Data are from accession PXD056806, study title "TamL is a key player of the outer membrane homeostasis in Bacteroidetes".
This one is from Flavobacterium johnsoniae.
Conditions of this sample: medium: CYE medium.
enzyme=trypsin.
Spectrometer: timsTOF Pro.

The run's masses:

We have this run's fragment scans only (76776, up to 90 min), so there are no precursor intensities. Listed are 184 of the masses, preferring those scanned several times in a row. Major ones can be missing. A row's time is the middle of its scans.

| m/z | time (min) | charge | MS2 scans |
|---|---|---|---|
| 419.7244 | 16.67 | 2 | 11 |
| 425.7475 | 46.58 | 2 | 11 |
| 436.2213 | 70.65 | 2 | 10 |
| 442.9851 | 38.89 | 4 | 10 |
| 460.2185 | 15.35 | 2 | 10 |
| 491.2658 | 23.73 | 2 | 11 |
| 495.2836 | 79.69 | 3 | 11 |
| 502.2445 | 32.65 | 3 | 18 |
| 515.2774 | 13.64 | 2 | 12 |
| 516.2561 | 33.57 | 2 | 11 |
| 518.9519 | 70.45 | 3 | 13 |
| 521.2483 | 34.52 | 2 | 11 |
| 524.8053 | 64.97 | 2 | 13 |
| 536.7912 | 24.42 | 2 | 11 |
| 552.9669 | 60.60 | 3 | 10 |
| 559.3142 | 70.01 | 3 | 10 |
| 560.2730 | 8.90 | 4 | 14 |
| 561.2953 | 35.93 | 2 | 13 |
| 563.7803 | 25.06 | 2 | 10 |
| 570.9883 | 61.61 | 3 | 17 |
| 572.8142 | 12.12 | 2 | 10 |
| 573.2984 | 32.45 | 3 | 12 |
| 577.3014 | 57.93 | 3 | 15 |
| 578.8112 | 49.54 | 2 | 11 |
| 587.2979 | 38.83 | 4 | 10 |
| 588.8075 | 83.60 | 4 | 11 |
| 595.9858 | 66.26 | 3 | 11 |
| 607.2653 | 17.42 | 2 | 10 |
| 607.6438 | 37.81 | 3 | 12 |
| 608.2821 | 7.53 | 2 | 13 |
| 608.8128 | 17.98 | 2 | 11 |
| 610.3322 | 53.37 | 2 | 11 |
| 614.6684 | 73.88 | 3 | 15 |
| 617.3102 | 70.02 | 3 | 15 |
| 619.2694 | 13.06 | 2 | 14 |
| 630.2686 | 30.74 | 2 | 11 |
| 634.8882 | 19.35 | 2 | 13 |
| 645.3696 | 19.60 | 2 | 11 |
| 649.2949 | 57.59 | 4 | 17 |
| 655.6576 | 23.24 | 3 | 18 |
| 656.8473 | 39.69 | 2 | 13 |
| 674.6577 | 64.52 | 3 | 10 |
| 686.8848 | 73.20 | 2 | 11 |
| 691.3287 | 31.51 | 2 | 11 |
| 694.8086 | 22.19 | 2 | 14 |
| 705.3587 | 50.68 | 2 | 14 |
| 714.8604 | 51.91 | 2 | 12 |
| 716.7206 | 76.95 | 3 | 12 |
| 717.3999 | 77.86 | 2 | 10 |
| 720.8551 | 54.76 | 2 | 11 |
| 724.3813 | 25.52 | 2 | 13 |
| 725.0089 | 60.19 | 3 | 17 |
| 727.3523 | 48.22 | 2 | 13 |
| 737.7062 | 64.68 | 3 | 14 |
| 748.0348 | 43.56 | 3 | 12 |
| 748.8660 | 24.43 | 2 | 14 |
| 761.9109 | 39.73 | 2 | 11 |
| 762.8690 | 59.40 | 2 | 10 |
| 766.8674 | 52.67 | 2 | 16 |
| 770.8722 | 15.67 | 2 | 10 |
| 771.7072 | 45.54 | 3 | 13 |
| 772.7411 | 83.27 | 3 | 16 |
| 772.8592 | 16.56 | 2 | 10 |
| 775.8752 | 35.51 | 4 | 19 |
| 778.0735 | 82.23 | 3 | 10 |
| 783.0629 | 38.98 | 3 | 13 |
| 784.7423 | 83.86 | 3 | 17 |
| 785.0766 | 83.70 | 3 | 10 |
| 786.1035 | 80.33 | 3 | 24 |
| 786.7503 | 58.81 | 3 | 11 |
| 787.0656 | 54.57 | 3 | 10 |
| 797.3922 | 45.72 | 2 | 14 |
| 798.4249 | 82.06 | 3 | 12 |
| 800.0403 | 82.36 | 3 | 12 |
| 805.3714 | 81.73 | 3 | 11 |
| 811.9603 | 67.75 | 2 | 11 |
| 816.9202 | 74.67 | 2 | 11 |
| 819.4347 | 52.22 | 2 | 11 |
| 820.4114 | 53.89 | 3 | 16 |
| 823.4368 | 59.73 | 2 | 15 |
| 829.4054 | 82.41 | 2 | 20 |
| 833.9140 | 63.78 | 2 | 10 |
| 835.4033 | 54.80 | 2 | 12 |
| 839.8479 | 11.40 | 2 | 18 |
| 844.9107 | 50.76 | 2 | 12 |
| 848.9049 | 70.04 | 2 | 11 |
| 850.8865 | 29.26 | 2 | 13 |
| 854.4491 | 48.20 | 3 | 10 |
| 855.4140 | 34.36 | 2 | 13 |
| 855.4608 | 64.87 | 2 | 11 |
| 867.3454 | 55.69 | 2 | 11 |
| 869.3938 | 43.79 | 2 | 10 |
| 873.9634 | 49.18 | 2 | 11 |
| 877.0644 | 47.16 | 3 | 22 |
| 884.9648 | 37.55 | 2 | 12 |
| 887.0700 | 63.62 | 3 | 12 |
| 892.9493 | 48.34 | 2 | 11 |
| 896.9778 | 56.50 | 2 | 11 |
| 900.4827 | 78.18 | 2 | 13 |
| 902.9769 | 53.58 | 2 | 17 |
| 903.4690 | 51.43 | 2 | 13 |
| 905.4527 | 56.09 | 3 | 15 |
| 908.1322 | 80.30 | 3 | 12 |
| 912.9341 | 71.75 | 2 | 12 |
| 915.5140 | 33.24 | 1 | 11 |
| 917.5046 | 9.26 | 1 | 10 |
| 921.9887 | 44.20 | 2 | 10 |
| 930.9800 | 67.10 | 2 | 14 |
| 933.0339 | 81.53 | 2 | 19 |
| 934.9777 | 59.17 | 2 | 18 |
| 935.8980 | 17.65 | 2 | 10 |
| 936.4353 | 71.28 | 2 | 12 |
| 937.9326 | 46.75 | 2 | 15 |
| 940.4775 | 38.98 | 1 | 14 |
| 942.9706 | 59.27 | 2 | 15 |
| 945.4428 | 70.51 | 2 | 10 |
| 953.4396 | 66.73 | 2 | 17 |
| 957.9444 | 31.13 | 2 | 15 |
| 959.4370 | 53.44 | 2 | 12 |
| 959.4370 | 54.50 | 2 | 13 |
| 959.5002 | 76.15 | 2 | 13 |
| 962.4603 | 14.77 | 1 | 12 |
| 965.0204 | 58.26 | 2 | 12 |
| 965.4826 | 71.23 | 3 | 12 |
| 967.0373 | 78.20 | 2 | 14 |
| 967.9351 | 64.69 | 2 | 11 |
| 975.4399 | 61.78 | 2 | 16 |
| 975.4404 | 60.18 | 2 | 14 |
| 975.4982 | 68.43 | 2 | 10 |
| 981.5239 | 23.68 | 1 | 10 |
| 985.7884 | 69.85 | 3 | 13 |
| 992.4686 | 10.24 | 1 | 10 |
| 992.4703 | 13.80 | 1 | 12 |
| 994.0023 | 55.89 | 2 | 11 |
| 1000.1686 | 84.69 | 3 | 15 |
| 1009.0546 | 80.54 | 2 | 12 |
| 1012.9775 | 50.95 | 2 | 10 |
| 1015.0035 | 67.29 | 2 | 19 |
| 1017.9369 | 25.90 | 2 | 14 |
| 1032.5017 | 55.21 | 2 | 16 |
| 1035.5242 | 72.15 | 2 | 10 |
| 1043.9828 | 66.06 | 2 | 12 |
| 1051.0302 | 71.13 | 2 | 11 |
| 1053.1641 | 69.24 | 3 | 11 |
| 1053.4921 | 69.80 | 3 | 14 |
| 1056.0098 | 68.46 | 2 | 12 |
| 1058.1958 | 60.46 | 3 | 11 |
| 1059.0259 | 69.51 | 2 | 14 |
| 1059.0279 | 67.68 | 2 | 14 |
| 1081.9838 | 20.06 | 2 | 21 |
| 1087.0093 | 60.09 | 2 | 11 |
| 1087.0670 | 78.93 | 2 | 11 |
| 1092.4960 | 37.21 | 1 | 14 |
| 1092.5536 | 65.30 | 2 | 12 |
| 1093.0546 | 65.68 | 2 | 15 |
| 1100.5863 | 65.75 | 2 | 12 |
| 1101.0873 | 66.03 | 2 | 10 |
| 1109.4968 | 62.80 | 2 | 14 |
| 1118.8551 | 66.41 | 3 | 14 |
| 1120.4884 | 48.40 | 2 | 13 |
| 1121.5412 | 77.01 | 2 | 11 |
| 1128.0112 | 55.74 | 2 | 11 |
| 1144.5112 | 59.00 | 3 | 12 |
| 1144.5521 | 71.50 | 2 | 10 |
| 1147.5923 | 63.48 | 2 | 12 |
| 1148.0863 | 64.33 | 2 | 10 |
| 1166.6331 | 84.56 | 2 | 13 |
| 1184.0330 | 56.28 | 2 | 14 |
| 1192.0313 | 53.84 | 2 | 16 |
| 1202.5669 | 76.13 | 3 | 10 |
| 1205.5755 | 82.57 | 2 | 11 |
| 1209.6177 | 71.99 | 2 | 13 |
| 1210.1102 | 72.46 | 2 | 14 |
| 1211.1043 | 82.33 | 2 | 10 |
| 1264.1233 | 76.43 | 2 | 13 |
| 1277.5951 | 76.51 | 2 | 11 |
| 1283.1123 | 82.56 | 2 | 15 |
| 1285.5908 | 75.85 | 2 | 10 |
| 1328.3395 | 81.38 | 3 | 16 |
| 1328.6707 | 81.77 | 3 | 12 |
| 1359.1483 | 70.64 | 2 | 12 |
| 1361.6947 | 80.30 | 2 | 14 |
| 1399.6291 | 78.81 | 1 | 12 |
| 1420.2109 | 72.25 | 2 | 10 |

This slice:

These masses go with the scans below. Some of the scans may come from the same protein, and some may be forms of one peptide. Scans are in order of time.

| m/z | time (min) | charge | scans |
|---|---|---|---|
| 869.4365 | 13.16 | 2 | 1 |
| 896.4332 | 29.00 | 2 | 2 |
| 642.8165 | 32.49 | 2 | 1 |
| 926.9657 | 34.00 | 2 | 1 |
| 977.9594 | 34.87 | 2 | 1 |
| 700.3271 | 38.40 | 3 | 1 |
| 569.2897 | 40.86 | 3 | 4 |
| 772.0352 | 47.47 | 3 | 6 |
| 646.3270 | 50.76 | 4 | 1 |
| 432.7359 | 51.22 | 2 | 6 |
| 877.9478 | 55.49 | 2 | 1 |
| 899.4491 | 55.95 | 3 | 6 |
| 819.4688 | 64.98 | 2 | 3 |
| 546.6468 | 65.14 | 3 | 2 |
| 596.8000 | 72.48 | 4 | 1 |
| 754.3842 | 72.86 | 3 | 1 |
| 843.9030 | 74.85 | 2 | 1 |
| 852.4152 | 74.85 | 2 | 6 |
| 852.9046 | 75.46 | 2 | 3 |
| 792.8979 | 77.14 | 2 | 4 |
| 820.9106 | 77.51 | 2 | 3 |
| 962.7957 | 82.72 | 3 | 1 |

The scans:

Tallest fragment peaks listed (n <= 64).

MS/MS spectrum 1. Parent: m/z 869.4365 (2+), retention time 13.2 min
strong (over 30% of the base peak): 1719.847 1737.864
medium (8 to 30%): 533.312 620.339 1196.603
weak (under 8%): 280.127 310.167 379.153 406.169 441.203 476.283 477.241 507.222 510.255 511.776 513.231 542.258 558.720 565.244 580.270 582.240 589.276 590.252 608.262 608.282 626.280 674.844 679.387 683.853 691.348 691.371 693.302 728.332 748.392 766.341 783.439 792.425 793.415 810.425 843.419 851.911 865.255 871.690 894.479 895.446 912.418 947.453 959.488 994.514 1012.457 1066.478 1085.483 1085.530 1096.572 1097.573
Labelled peaks: 1737.864 [precursor], 533.312 [y5], 1196.603 [y12], 620.339 [y6], 994.514 [y10], 792.425 [y8], 476.283 [y4], 691.371 [y7], 626.280 [b7-NH3], 683.853 [y14-H2O^2], 441.203 [b5], 542.258 [b6], 280.127 [b3-NH3]
Best hit: QPAGSTTTTTTASGTTVR
Estimated confidence: 0.90
From: Porin (Fjoh_1779, A5FJ03)

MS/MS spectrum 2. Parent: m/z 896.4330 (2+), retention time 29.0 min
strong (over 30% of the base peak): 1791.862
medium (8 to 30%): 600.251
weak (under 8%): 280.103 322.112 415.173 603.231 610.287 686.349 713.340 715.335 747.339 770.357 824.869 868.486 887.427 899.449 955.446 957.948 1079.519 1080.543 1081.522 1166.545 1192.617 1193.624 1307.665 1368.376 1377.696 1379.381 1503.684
Labelled peaks: 1791.862 [precursor], 600.251 [b5], 713.340 [b6], 415.173 [b3], 887.427 [precursor-H2O^2], 1079.519 [y10], 955.446 [b9], 1377.696 [y13], 770.357 [b7], 610.287 [y5], 1503.684 [b14], 1192.617 [y11]
Best hit: YHNANLGNANIYSANR
Estimated confidence: 0.90
From: Porin (Fjoh_1779, A5FJ03)

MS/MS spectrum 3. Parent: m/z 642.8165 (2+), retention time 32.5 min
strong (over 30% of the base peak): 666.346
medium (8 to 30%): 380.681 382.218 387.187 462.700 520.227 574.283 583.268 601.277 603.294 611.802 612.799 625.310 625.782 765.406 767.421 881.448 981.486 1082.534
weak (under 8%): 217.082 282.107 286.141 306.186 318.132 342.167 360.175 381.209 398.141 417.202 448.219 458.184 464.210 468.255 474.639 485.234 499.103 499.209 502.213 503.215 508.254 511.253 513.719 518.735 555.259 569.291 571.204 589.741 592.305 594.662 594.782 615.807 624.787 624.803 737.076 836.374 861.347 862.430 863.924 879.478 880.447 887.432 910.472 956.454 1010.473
Labelled peaks: 666.346 [y6], 1082.534 [y10], 981.486 [y9], 520.227 [b5], 387.187 [b4-H2O], 601.277 [b6-H2O], 765.406 [y7], 286.141 [b3-H2O], 569.291 [y5], 880.447 [y8], 381.209 [y3], 592.305 [y11^2], 862.430 [y8-H2O], 318.132 [internal TTD], 468.255 [y4], 502.213 [b5-H2O], 217.082 [internal TD]
Best hit: TTTTDVPTSFSK
Estimated confidence: 0.99
From: Porin (Fjoh_1779, A5FJ03)

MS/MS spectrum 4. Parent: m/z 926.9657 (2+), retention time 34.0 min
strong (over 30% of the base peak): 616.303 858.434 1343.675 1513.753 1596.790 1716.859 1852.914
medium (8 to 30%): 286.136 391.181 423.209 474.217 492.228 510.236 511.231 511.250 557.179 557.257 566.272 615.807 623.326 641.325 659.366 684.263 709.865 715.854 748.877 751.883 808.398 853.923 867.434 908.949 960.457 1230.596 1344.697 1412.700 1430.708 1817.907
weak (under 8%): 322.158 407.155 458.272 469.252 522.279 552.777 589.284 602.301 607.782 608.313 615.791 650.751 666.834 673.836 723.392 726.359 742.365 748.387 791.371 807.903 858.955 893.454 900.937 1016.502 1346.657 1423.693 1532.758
Labelled peaks: 1852.914 [precursor], 1343.675 [b13], 1716.859 [b17-NH3], 1513.753 [b15-H2O], 858.434 [b17-H2O^2], 1412.700 [b14-H2O], 623.326 [y6], 510.236 [y5], 492.228 [y5-H2O], 1230.596 [b12], 867.434 [b17^2], 423.209 [y4], 391.181 [internal STTT], 808.398 [b16-NH3^2], 715.854 [b14^2], 960.457 [b9], 1430.708 [b14], 557.257 [b11-H2O^2], 615.807 [b12^2], 659.366 [b6], 566.272 [b11^2], 807.903 [b16-H2O^2], 893.454 [y9], 1423.693 [y14], 322.158 [y3]
Best hit: NTITKTDADGNVISTTTT
Estimated confidence: 0.99
From: Porin (Fjoh_1779, A5FJ03)

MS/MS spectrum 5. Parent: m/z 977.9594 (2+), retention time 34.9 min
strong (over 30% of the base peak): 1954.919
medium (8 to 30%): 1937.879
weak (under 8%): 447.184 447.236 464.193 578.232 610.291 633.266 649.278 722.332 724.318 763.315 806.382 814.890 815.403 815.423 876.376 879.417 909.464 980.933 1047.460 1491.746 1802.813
Relative to scan 2, the neutral mass is about 163.05 Da heavier. The peaks in common include scan 2's y5. Moved by the same mass: that scan's b3 to 578.232 (b4 here), b5 to 763.315 (b6 here).
Labelled peaks: 1954.919 [precursor], 1491.746 [y14], 649.278 [b5], 464.193 [b3], 447.236 [y4], 578.232 [b4], 610.291 [y5], 814.890 [y15^2], 806.382 [y15-NH3^2], 763.315 [b6], 1047.460 [b9]
Best hit: YYHNANLGNANIYSANR
Estimated confidence: 0.90
From: Porin (Fjoh_1779, A5FJ03)

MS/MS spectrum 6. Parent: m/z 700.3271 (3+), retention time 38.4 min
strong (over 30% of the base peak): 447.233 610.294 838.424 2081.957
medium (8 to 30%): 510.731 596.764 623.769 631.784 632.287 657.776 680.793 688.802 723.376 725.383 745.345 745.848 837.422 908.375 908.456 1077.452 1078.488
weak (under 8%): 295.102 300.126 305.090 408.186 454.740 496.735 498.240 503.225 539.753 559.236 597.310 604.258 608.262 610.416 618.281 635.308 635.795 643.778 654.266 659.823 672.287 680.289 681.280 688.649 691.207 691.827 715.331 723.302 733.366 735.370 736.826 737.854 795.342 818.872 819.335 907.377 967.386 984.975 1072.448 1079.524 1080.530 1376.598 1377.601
Relative to scan 5, the neutral mass is about 144.06 Da heavier. The peaks in common include that scan's y4 and y5. Shifted by that mass: scan 5's b6 to 907.377 (b8 here).
Labelled peaks: 610.294 [y5], 447.233 [y4], 723.376 [y6], 837.422 [y7], 632.287 [b12^2 isotope], 688.802 [b13^2], 631.784 [b12^2], 908.456 [y8], 510.731 [b9^2], 745.345 [b14^2], 1080.530 [y10 isotope], 1079.524 [y10], 1377.601 [b13 isotope], 736.826 [b14-NH3^2], 680.289 [b13-NH3^2], 737.854 [y14-NH3^2], 907.377 [b8], 1376.598 [b13], 454.740 [y8^2]
Best hit: GSYYHNANLGNANIYSANR
Estimated confidence: 0.90
From: Porin (Fjoh_1779, A5FJ03)

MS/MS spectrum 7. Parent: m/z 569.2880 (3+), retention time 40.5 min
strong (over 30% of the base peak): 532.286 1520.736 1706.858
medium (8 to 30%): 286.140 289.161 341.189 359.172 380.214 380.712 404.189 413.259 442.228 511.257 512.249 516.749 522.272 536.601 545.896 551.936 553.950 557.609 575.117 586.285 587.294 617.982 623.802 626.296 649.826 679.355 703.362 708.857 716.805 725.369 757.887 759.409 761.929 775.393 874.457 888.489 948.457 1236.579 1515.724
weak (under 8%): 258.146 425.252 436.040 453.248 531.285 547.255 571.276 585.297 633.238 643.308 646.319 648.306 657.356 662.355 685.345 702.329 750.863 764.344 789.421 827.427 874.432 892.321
Labelled peaks: 1520.736 [y13], 532.286 [y4], 289.161 [y2], 703.362 [y12^2], 759.409 [y6], 286.140 [internal DGI], 380.214 [y6^2], 404.189 [y3], 511.257 [y8^2], 586.285 [b6], 657.356 [a7], 643.308 [y5-NH3], 685.345 [b7], 874.432 [y7], 453.248 [b5-H2O]
Best hit: GKDGIN(deam)VFDVQKDNR
Estimated confidence: 0.98
From: Porin (Fjoh_1779, A5FJ03)

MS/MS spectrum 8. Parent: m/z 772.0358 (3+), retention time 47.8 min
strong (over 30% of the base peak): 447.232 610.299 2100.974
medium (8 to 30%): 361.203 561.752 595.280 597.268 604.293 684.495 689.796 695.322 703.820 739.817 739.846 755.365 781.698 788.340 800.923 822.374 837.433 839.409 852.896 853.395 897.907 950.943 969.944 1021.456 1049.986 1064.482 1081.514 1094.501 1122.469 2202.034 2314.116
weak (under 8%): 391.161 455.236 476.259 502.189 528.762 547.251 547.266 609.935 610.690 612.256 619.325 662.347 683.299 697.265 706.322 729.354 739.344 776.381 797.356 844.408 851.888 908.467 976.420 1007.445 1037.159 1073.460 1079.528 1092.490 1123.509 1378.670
Compared with scan 6, this peptide measures about 215.13 Da heavier. The peaks in common include scan 6's y4, y5, y7, y8 and y10. Shifted by that mass, divided by the ion's charge: scan 6's b12^2 to 739.344 (b14^2 here), b14^2 to 852.896 (b16^2 here).
Labelled peaks: 447.232 [y4], 610.299 [y5], 837.433 [y7], 561.752 [b10^2], 969.944 [y17-NH3^2], 853.395 [b16^2 isotope], 822.374 [b7], 852.896 [b16^2], 703.820 [b13^2], 1122.469 [b10], 739.344 [b14^2], 1007.445 [b9], 1378.670 [y13], 1079.528 [y10], 908.467 [y8], 1092.490 [y20-NH3^2]
Best hit: LTGSYYHNAN(deam)LGNANIYSANR
Estimated confidence: 0.90
From: Porin (Fjoh_1779, A5FJ03)

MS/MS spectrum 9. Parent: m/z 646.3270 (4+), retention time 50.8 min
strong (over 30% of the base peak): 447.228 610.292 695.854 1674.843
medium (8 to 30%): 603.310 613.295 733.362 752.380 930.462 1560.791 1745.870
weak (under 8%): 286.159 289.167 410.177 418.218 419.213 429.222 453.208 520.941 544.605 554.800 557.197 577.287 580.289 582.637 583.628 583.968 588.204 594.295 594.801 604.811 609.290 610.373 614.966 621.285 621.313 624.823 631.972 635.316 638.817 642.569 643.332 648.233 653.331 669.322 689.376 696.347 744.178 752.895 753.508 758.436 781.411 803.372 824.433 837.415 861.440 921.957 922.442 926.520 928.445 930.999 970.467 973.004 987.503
Against scan 6, the neutral mass is about 483.32 Da heavier. Shared peaks include that scan's y4, y5 and y7. Moved by the same mass, divided by the ion's charge: that scan's b9^2 to 752.380 (b13^2 here), b13^2 to 930.462 (b17^2 here).
Labelled peaks: 610.292 [y5], 1674.843 [b15], 695.854 [b12^2], 447.228 [y4], 1560.791 [b14], 1745.870 [b16], 930.462 [b17^2], 603.310 [b10^2], 752.380 [b13^2], 582.637 [b16^3], 289.167 [y2], 594.801 [b10-NH3^2], 429.222 [y4-H2O], 419.213 [y7^2], 520.941 [b14^3], 921.957 [b17-NH3^2], 594.295 [b10-H2O^2], 837.415 [y7], 610.373 [b6-H2O], 638.817 [b11^2]
Best hit: IRLTGSYYHNANLGNANIYSANR
Estimated confidence: 0.99
From: Porin (Fjoh_1779, A5FJ03)

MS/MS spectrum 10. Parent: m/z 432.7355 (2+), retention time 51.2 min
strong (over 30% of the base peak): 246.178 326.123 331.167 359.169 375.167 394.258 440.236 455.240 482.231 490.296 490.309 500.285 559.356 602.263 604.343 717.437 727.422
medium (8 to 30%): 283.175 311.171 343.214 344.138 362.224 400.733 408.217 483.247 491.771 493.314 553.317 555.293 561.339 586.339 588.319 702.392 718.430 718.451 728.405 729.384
Labelled peaks: 604.343 [y5], 602.263 [b5-NH3], 359.169 [internal NPF], 717.437 [y6], 375.167 [b3], 490.296 [y4], 246.178 [y2], 555.293 [b5-CH4SO], 311.171 [b3-CH4SO], 400.733 [precursor-CH4SO^2]
Best hit: M(ox)INPFVK
Estimated confidence: 0.98
From: Porin (Fjoh_1779, A5FJ03)

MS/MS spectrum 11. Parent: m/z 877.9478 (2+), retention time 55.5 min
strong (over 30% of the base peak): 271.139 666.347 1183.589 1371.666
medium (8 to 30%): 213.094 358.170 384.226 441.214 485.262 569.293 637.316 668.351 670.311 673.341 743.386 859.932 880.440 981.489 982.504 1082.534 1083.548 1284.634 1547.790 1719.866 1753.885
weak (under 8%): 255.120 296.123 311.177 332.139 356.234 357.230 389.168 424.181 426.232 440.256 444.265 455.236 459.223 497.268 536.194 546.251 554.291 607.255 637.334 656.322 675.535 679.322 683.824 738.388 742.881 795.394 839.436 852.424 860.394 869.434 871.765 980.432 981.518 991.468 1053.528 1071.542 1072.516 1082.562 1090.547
Relative to scan 3, the neutral mass is about 470.26 Da heavier. The peaks in common include scan 3's y5, y6, y8, y9 and y10.
Labelled peaks: 666.347 [y6], 271.139 [b3], 1183.589 [y11], 1371.666 [y13], 880.440 [y8], 1284.634 [y12], 981.489 [y9], 1082.534 [y10], 673.341 [b7], 384.226 [b4], 743.386 [y14^2 isotope], 569.293 [y5], 554.291 [b6-H2O], 1071.542 [b11-H2O], 742.881 [y14^2], 656.322 [b7-NH3], 869.434 [precursor-NH3^2], 1072.516 [b11-NH3]
Best hit: GNVISTTTTDVPTSFSK
Estimated confidence: 0.99
From: Porin (Fjoh_1779, A5FJ03)

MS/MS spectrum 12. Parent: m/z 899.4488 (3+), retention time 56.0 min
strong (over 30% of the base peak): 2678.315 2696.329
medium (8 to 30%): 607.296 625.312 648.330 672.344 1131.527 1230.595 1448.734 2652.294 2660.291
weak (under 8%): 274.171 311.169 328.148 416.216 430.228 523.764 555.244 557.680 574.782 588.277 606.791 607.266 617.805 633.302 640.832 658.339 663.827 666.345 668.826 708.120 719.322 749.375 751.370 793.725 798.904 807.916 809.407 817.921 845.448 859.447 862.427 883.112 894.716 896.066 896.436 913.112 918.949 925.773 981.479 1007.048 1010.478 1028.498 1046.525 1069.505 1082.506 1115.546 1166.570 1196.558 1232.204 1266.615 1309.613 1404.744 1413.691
Labelled peaks: nothing assigned
Best hit: none found

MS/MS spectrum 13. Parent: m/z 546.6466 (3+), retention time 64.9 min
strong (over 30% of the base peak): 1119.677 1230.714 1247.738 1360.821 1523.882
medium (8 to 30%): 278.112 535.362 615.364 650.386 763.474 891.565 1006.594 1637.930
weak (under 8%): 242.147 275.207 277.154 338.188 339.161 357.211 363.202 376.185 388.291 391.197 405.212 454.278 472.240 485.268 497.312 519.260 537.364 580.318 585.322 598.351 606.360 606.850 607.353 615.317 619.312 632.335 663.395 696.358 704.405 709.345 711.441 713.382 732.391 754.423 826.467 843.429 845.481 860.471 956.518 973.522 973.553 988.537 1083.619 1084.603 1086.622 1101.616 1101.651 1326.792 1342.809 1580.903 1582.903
Labelled peaks: 1360.821 [y11], 1247.738 [y10], 1230.714 [y10-NH3], 1119.677 [y9], 1523.882 [y12], 1006.594 [y8], 650.386 [y5], 1637.930 [precursor], 278.112 [b3], 535.362 [y4], 763.474 [y6], 615.364 [y10-H2O^2], 891.565 [y7], 275.207 [y2], 1342.809 [y11-H2O], 1580.903 [y13], 391.197 [b4], 363.202 [a4], 242.147 [internal LQ], 1101.651 [y9-H2O], 388.291 [y3], 376.185 [internal LDF], 519.260 [b5], 405.212 [internal YLQ], 632.335 [b6], 454.278 [y11^3], 988.537 [b9], 357.211 [internal IDK], 277.154 [internal YL], 472.240 [internal DKLD], 485.268 [internal QIDK], 615.317 [b6-NH3]
Best hit: GGYLQIDKLDFIKK
Estimated confidence: 0.99
From: Porin (Fjoh_1779, A5FJ03)

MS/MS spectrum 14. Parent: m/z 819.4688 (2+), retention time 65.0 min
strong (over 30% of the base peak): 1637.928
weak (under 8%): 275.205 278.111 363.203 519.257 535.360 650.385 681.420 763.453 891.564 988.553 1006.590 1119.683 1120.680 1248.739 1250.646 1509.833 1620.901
The same neutral mass as scan 13, in a different charge state and at about the same time. The peaks in common include scan 13's b5, b9, y2, y4, y5, y7, y8 and y9.
Labelled peaks: 1637.928 [precursor], 1120.680 [y9 isotope], 535.360 [y4], 278.111 [b3], 519.257 [b5], 275.205 [y2], 1006.590 [y8], 1119.683 [y9], 650.385 [y5], 891.564 [y7], 1250.646 [b11], 988.553 [b9]
Best hit: GGYLQIDKLDFIKK
Estimated confidence: 0.90
From: Porin (Fjoh_1779, A5FJ03)

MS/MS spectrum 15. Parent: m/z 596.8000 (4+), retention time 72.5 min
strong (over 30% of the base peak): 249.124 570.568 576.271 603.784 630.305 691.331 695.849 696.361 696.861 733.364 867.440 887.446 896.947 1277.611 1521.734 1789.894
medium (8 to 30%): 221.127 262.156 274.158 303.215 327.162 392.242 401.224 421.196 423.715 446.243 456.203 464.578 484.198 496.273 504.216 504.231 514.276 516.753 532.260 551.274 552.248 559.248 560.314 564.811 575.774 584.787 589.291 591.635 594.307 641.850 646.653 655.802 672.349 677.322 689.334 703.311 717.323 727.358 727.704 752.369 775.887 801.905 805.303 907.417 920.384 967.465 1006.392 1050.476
Labelled peaks: 1277.611 [y13], 887.446 [y18-NH3^2], 603.784 [y12^2], 691.331 [y6], 630.305 [y13-H2O^2], 867.440 [y17^2], 695.849 [y14^2], 576.271 [b5-H2O], 551.274 [y11-H2O^2], 646.653 [y19^3], 303.215 [y2], 752.369 [b7]
Best hit: GLEFFGTIELASGGDKAGTDDKR
Estimated confidence: 0.90
From: Porin (Fjoh_1779, A5FJ03)

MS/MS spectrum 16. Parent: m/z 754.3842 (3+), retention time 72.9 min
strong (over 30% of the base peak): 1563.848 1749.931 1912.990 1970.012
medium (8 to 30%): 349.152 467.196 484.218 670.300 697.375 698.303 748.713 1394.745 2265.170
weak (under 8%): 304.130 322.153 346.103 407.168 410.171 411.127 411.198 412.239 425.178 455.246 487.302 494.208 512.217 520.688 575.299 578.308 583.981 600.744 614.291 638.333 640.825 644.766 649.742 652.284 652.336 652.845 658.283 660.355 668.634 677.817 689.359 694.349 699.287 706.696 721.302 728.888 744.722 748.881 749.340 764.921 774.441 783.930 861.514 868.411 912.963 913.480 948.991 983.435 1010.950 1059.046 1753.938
Labelled peaks: 1749.931 [y15], 1563.848 [y14], 1970.012 [y17], 1912.990 [y16], 484.218 [a5], 697.375 [y12^2], 670.300 [a6], 349.152 [b4], 748.713 [precursor-NH3^3], 698.303 [b6], 494.208 [b5-H2O], 512.217 [b5], 640.825 [y11^2], 1059.046 [y18^2], 868.411 [b8], 575.299 [y10-NH3^2]
Best hit: SGFGYWGILNNNAYKNTITK
Estimated confidence: 0.90
From: Porin (Fjoh_1779, A5FJ03)

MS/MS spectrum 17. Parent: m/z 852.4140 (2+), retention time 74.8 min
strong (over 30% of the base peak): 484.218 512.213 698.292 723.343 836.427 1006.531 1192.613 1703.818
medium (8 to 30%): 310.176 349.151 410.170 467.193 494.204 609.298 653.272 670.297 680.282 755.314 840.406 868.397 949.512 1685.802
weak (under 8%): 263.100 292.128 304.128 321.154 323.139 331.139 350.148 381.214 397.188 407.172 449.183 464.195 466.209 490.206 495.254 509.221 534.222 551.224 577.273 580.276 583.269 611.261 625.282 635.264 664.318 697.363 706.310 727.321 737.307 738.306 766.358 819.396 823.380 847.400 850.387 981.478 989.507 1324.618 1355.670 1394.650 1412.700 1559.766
Compared with scan 16, this peptide measures about 557.32 Da lighter. The peaks in common include scan 16's b4, b5, b6 and b8. Moved by the same mass: that scan's y14 to 1006.531 (y9 here), y15 to 1192.613 (y10 here), y16 to 1355.670 (y11 here), y17 to 1412.700 (y12 here).
Labelled peaks: 1006.531 [y9], 836.427 [y7], 1192.613 [y10], 723.343 [y6], 484.218 [a5], 1703.818 [precursor], 512.213 [b5], 698.292 [b6], 670.297 [a6], 609.298 [y5], 949.512 [y8], 349.151 [b4], 494.204 [b5-H2O], 868.397 [b8], 755.314 [b7], 680.282 [b6-H2O], 840.406 [a8], 310.176 [y2], 495.254 [y4], 1355.670 [y11], 1559.766 [y13], 1412.700 [y12], 981.478 [b9], 989.507 [y9-NH3], 737.307 [b7-H2O], 819.396 [y7-NH3], 727.321 [a7], 381.214 [y3], 292.128 [b3], 464.195 [internal GYWG], 850.387 [b8-H2O], 350.148 [internal YW], 331.139 [b4-H2O], 706.310 [y6-NH3], 321.154 [a4], 1394.650 [b13], 407.172 [internal GYW]
Best hit: SGFGYWGILNNNAYK
Estimated confidence: 0.99
From: Porin (Fjoh_1779, A5FJ03)

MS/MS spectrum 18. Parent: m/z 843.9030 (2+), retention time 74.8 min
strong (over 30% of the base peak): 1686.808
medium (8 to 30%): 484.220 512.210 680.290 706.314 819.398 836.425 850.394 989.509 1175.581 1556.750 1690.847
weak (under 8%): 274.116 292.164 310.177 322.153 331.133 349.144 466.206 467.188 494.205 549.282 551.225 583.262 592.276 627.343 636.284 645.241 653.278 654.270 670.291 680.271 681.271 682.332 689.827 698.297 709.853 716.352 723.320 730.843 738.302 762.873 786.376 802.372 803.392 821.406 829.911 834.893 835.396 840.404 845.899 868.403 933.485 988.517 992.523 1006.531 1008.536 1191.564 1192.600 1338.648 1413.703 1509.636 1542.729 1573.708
Labelled peaks: nothing assigned
Best hit: no confident match

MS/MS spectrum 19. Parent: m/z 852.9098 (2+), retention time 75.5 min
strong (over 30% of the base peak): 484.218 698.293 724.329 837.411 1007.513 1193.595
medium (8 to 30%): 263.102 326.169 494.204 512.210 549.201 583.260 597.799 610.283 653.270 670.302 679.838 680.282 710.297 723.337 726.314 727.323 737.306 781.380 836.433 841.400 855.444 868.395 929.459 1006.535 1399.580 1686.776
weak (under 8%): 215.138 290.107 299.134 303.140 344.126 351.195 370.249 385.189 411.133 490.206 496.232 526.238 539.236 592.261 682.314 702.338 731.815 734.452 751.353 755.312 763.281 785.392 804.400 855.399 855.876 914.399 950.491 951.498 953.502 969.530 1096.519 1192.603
Against scan 17, this peptide measures about 0.99 Da heavier. Recurring here: scan 17's b5, b6, b7 and b8. Shifted by that mass: scan 17's y5 to 610.283, y6 to 724.329, y7 to 837.411, y8 to 950.491, y9 to 1007.513.
Labelled peaks: 1007.513 [y9], 837.411 [y7], 698.293 [b6], 1193.595 [y10], 724.329 [y6], 484.218 [a5], 494.204 [b5-H2O], 512.210 [b5], 727.323 [a7], 680.282 [b6-H2O], 737.306 [b7-H2O], 610.283 [y5], 868.395 [b8], 755.312 [b7], 951.498 [y8 isotope], 950.491 [y8], 496.232 [y4]
Best hit: SGFGYWGILNNN(deam)AYK
Estimated confidence: 0.75
Lower-ranked matches: SGFGYWGILNN(deam)NAYK, 0.15
From: Porin (Fjoh_1779, A5FJ03)

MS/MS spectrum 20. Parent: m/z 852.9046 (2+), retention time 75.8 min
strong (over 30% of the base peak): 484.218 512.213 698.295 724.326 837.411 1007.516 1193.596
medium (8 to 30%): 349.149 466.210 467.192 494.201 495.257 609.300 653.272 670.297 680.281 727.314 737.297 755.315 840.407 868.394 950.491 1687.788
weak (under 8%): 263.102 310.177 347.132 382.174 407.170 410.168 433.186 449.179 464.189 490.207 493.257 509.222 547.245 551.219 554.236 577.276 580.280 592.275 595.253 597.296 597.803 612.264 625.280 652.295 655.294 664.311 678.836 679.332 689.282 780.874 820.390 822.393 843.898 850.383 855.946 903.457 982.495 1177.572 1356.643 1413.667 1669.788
Compared with scan 17, the neutral mass is about 0.98 Da heavier. Recurring here: that scan's b4, b5, b6, b7, b8, y2, y4 and y5. Shifted by that mass: scan 17's y6 to 724.326, y7 to 837.411, y8 to 950.491, y9 to 1007.516, y10 to 1193.596.
Labelled peaks: 1007.516 [y9], 1193.596 [y10], 837.411 [y7], 512.213 [b5], 484.218 [a5], 698.295 [b6], 724.326 [y6], 868.394 [b8], 349.149 [b4], 680.281 [b6-H2O], 670.297 [a6], 755.315 [b7], 950.491 [y8], 737.297 [b7-H2O], 494.201 [b5-H2O], 609.300 [y5], 840.407 [a8], 727.314 [a7], 495.257 [y4], 780.874 [y13^2], 310.177 [y2], 597.803 [y10^2 isotope], 597.296 [y10^2], 820.390 [y7-NH3], 1413.667 [y12], 464.189 [internal GYWG], 554.236 [internal FGYW], 1356.643 [y11], 678.836 [y11^2], 592.275 [y5-NH3], 850.383 [b8-H2O], 843.898 [precursor-H2O^2], 407.170 [internal GYW]
Best hit: SGFGYWGILN(deam)NNAYK
Estimated confidence: 0.98
From: Porin (Fjoh_1779, A5FJ03)

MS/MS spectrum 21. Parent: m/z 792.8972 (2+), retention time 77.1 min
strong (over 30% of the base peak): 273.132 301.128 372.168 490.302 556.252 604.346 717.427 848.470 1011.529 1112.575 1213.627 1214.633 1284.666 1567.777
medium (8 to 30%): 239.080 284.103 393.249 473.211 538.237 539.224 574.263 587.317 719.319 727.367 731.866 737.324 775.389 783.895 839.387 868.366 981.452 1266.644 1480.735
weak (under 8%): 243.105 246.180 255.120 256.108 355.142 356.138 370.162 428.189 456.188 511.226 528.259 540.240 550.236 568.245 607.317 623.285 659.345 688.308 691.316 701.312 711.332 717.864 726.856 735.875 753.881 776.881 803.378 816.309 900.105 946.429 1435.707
Relative to scan 10, the neutral mass is about 720.32 Da heavier. Recurring here: scan 10's y2, y4, y5 and y6.
Labelled peaks: 372.168 [b3], 1011.529 [y8], 604.346 [y5], 1284.666 [y11], 1112.575 [y9], 490.302 [y4], 717.427 [y6], 848.470 [y7], 301.128 [b2], 273.132 [a2], 556.252 [b5-H2O], 1213.627 [y10], 719.319 [b6-H2O], 284.103 [b2-NH3], 473.211 [b4], 1266.644 [y11-H2O], 393.249 [y3], 587.317 [y5-NH3], 981.452 [b8], 574.263 [b5], 868.366 [b7], 783.895 [precursor-H2O^2], 727.367 [y12-NH3^2], 737.324 [b6], 735.875 [y12^2], 607.317 [y10^2], 246.180 [y2], 355.142 [b3-NH3], 456.188 [b4-NH3]
Best hit: NWATTYMINPFVK
Estimated confidence: 0.99
From: Porin (Fjoh_1779, A5FJ03)

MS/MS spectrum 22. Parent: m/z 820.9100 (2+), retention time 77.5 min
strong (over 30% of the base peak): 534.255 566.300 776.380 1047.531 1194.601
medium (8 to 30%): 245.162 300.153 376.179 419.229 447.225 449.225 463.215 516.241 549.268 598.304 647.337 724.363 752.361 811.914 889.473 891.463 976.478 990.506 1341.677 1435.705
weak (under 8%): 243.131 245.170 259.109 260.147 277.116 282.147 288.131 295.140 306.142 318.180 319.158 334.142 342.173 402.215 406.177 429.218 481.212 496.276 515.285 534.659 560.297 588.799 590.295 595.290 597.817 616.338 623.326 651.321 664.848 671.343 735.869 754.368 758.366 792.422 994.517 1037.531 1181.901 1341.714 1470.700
Labelled peaks: 1047.531 [y11], 776.380 [y8], 1194.601 [y12], 534.255 [y6], 447.225 [b4], 300.153 [b3], 647.337 [y7], 463.215 [y5], 1341.677 [y13], 889.473 [y9], 990.506 [y10], 376.179 [y4], 516.241 [y6-H2O], 752.361 [b7], 724.363 [a7], 811.914 [precursor-H2O^2], 976.478 [b9-H2O], 419.229 [a4], 1470.700 [y14], 651.321 [b6], 429.218 [b4-H2O], 282.147 [b3-H2O], 319.158 [y3], 735.869 [y14^2], 481.212 [internal EFFG], 671.343 [y13^2], 588.799 [y12-H2O^2], 758.366 [y8-H2O]
Best hit: GLEFFGTIELASGGDK
Estimated confidence: 0.99
From: Porin (Fjoh_1779, A5FJ03)

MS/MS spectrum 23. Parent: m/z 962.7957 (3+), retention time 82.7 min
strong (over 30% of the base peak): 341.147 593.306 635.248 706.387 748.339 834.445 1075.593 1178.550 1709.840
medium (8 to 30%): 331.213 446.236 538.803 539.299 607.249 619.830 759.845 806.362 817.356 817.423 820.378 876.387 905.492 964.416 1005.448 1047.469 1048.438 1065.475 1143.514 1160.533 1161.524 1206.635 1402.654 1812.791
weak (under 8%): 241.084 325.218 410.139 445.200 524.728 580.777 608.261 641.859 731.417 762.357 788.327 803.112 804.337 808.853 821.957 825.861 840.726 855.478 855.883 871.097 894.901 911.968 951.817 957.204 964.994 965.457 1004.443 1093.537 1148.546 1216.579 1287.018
Labelled peaks: nothing assigned
Best hit: none found

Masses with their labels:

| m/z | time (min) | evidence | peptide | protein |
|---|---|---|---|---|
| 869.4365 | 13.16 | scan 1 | QPAGSTTTTTTASGTTVR | Porin (A5FJ03) |
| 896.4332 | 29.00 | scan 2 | YHNANLGNANIYSANR | Porin (A5FJ03) |
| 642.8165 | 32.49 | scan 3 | TTTTDVPTSFSK | Porin (A5FJ03) |
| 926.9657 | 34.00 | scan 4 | NTITKTDADGNVISTTTT | Porin (A5FJ03) |
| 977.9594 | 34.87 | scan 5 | YYHNANLGNANIYSANR | Porin (A5FJ03) |
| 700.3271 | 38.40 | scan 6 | GSYYHNANLGNANIYSANR | Porin (A5FJ03) |
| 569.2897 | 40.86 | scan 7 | GKDGIN(deam)VFDVQKDNR | Porin (A5FJ03) |
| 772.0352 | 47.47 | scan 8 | LTGSYYHNAN(deam)LGNANIYSANR | Porin (A5FJ03) |
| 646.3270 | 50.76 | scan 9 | IRLTGSYYHNANLGNANIYSANR | Porin (A5FJ03) |
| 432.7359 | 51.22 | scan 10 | M(ox)INPFVK | Porin (A5FJ03) |
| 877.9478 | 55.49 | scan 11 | GNVISTTTTDVPTSFSK | Porin (A5FJ03) |
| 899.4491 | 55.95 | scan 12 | unknown | - |
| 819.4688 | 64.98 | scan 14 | GGYLQIDKLDFIKK | Porin (A5FJ03) |
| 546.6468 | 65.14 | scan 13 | GGYLQIDKLDFIKK | Porin (A5FJ03) |
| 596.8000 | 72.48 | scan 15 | GLEFFGTIELASGGDKAGTDDKR | Porin (A5FJ03) |
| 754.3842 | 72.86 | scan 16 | SGFGYWGILNNNAYKNTITK | Porin (A5FJ03) |
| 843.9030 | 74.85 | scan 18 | unknown | - |
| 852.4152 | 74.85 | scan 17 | SGFGYWGILNNNAYK | Porin (A5FJ03) |
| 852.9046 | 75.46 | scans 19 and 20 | SGFGYWGILN(deam)NNAYK | Porin (A5FJ03) |
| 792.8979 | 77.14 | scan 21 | NWATTYMINPFVK | Porin (A5FJ03) |
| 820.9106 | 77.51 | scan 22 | GLEFFGTIELASGGDK | Porin (A5FJ03) |
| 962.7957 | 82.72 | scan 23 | unknown | - |

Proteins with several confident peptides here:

- Scans 1, 2, 3, 4, 5, 6, 7, 8, 9, 10, 11, 13, 14, 15, 16, 17, 19, 20, 21 and 22: 17 peptides of Porin (Fjoh_1779, A5FJ03). These scans cover residues 33-47, 73-90, 141-154, 267-330, 344-356 and 359-381 of its 483 residues.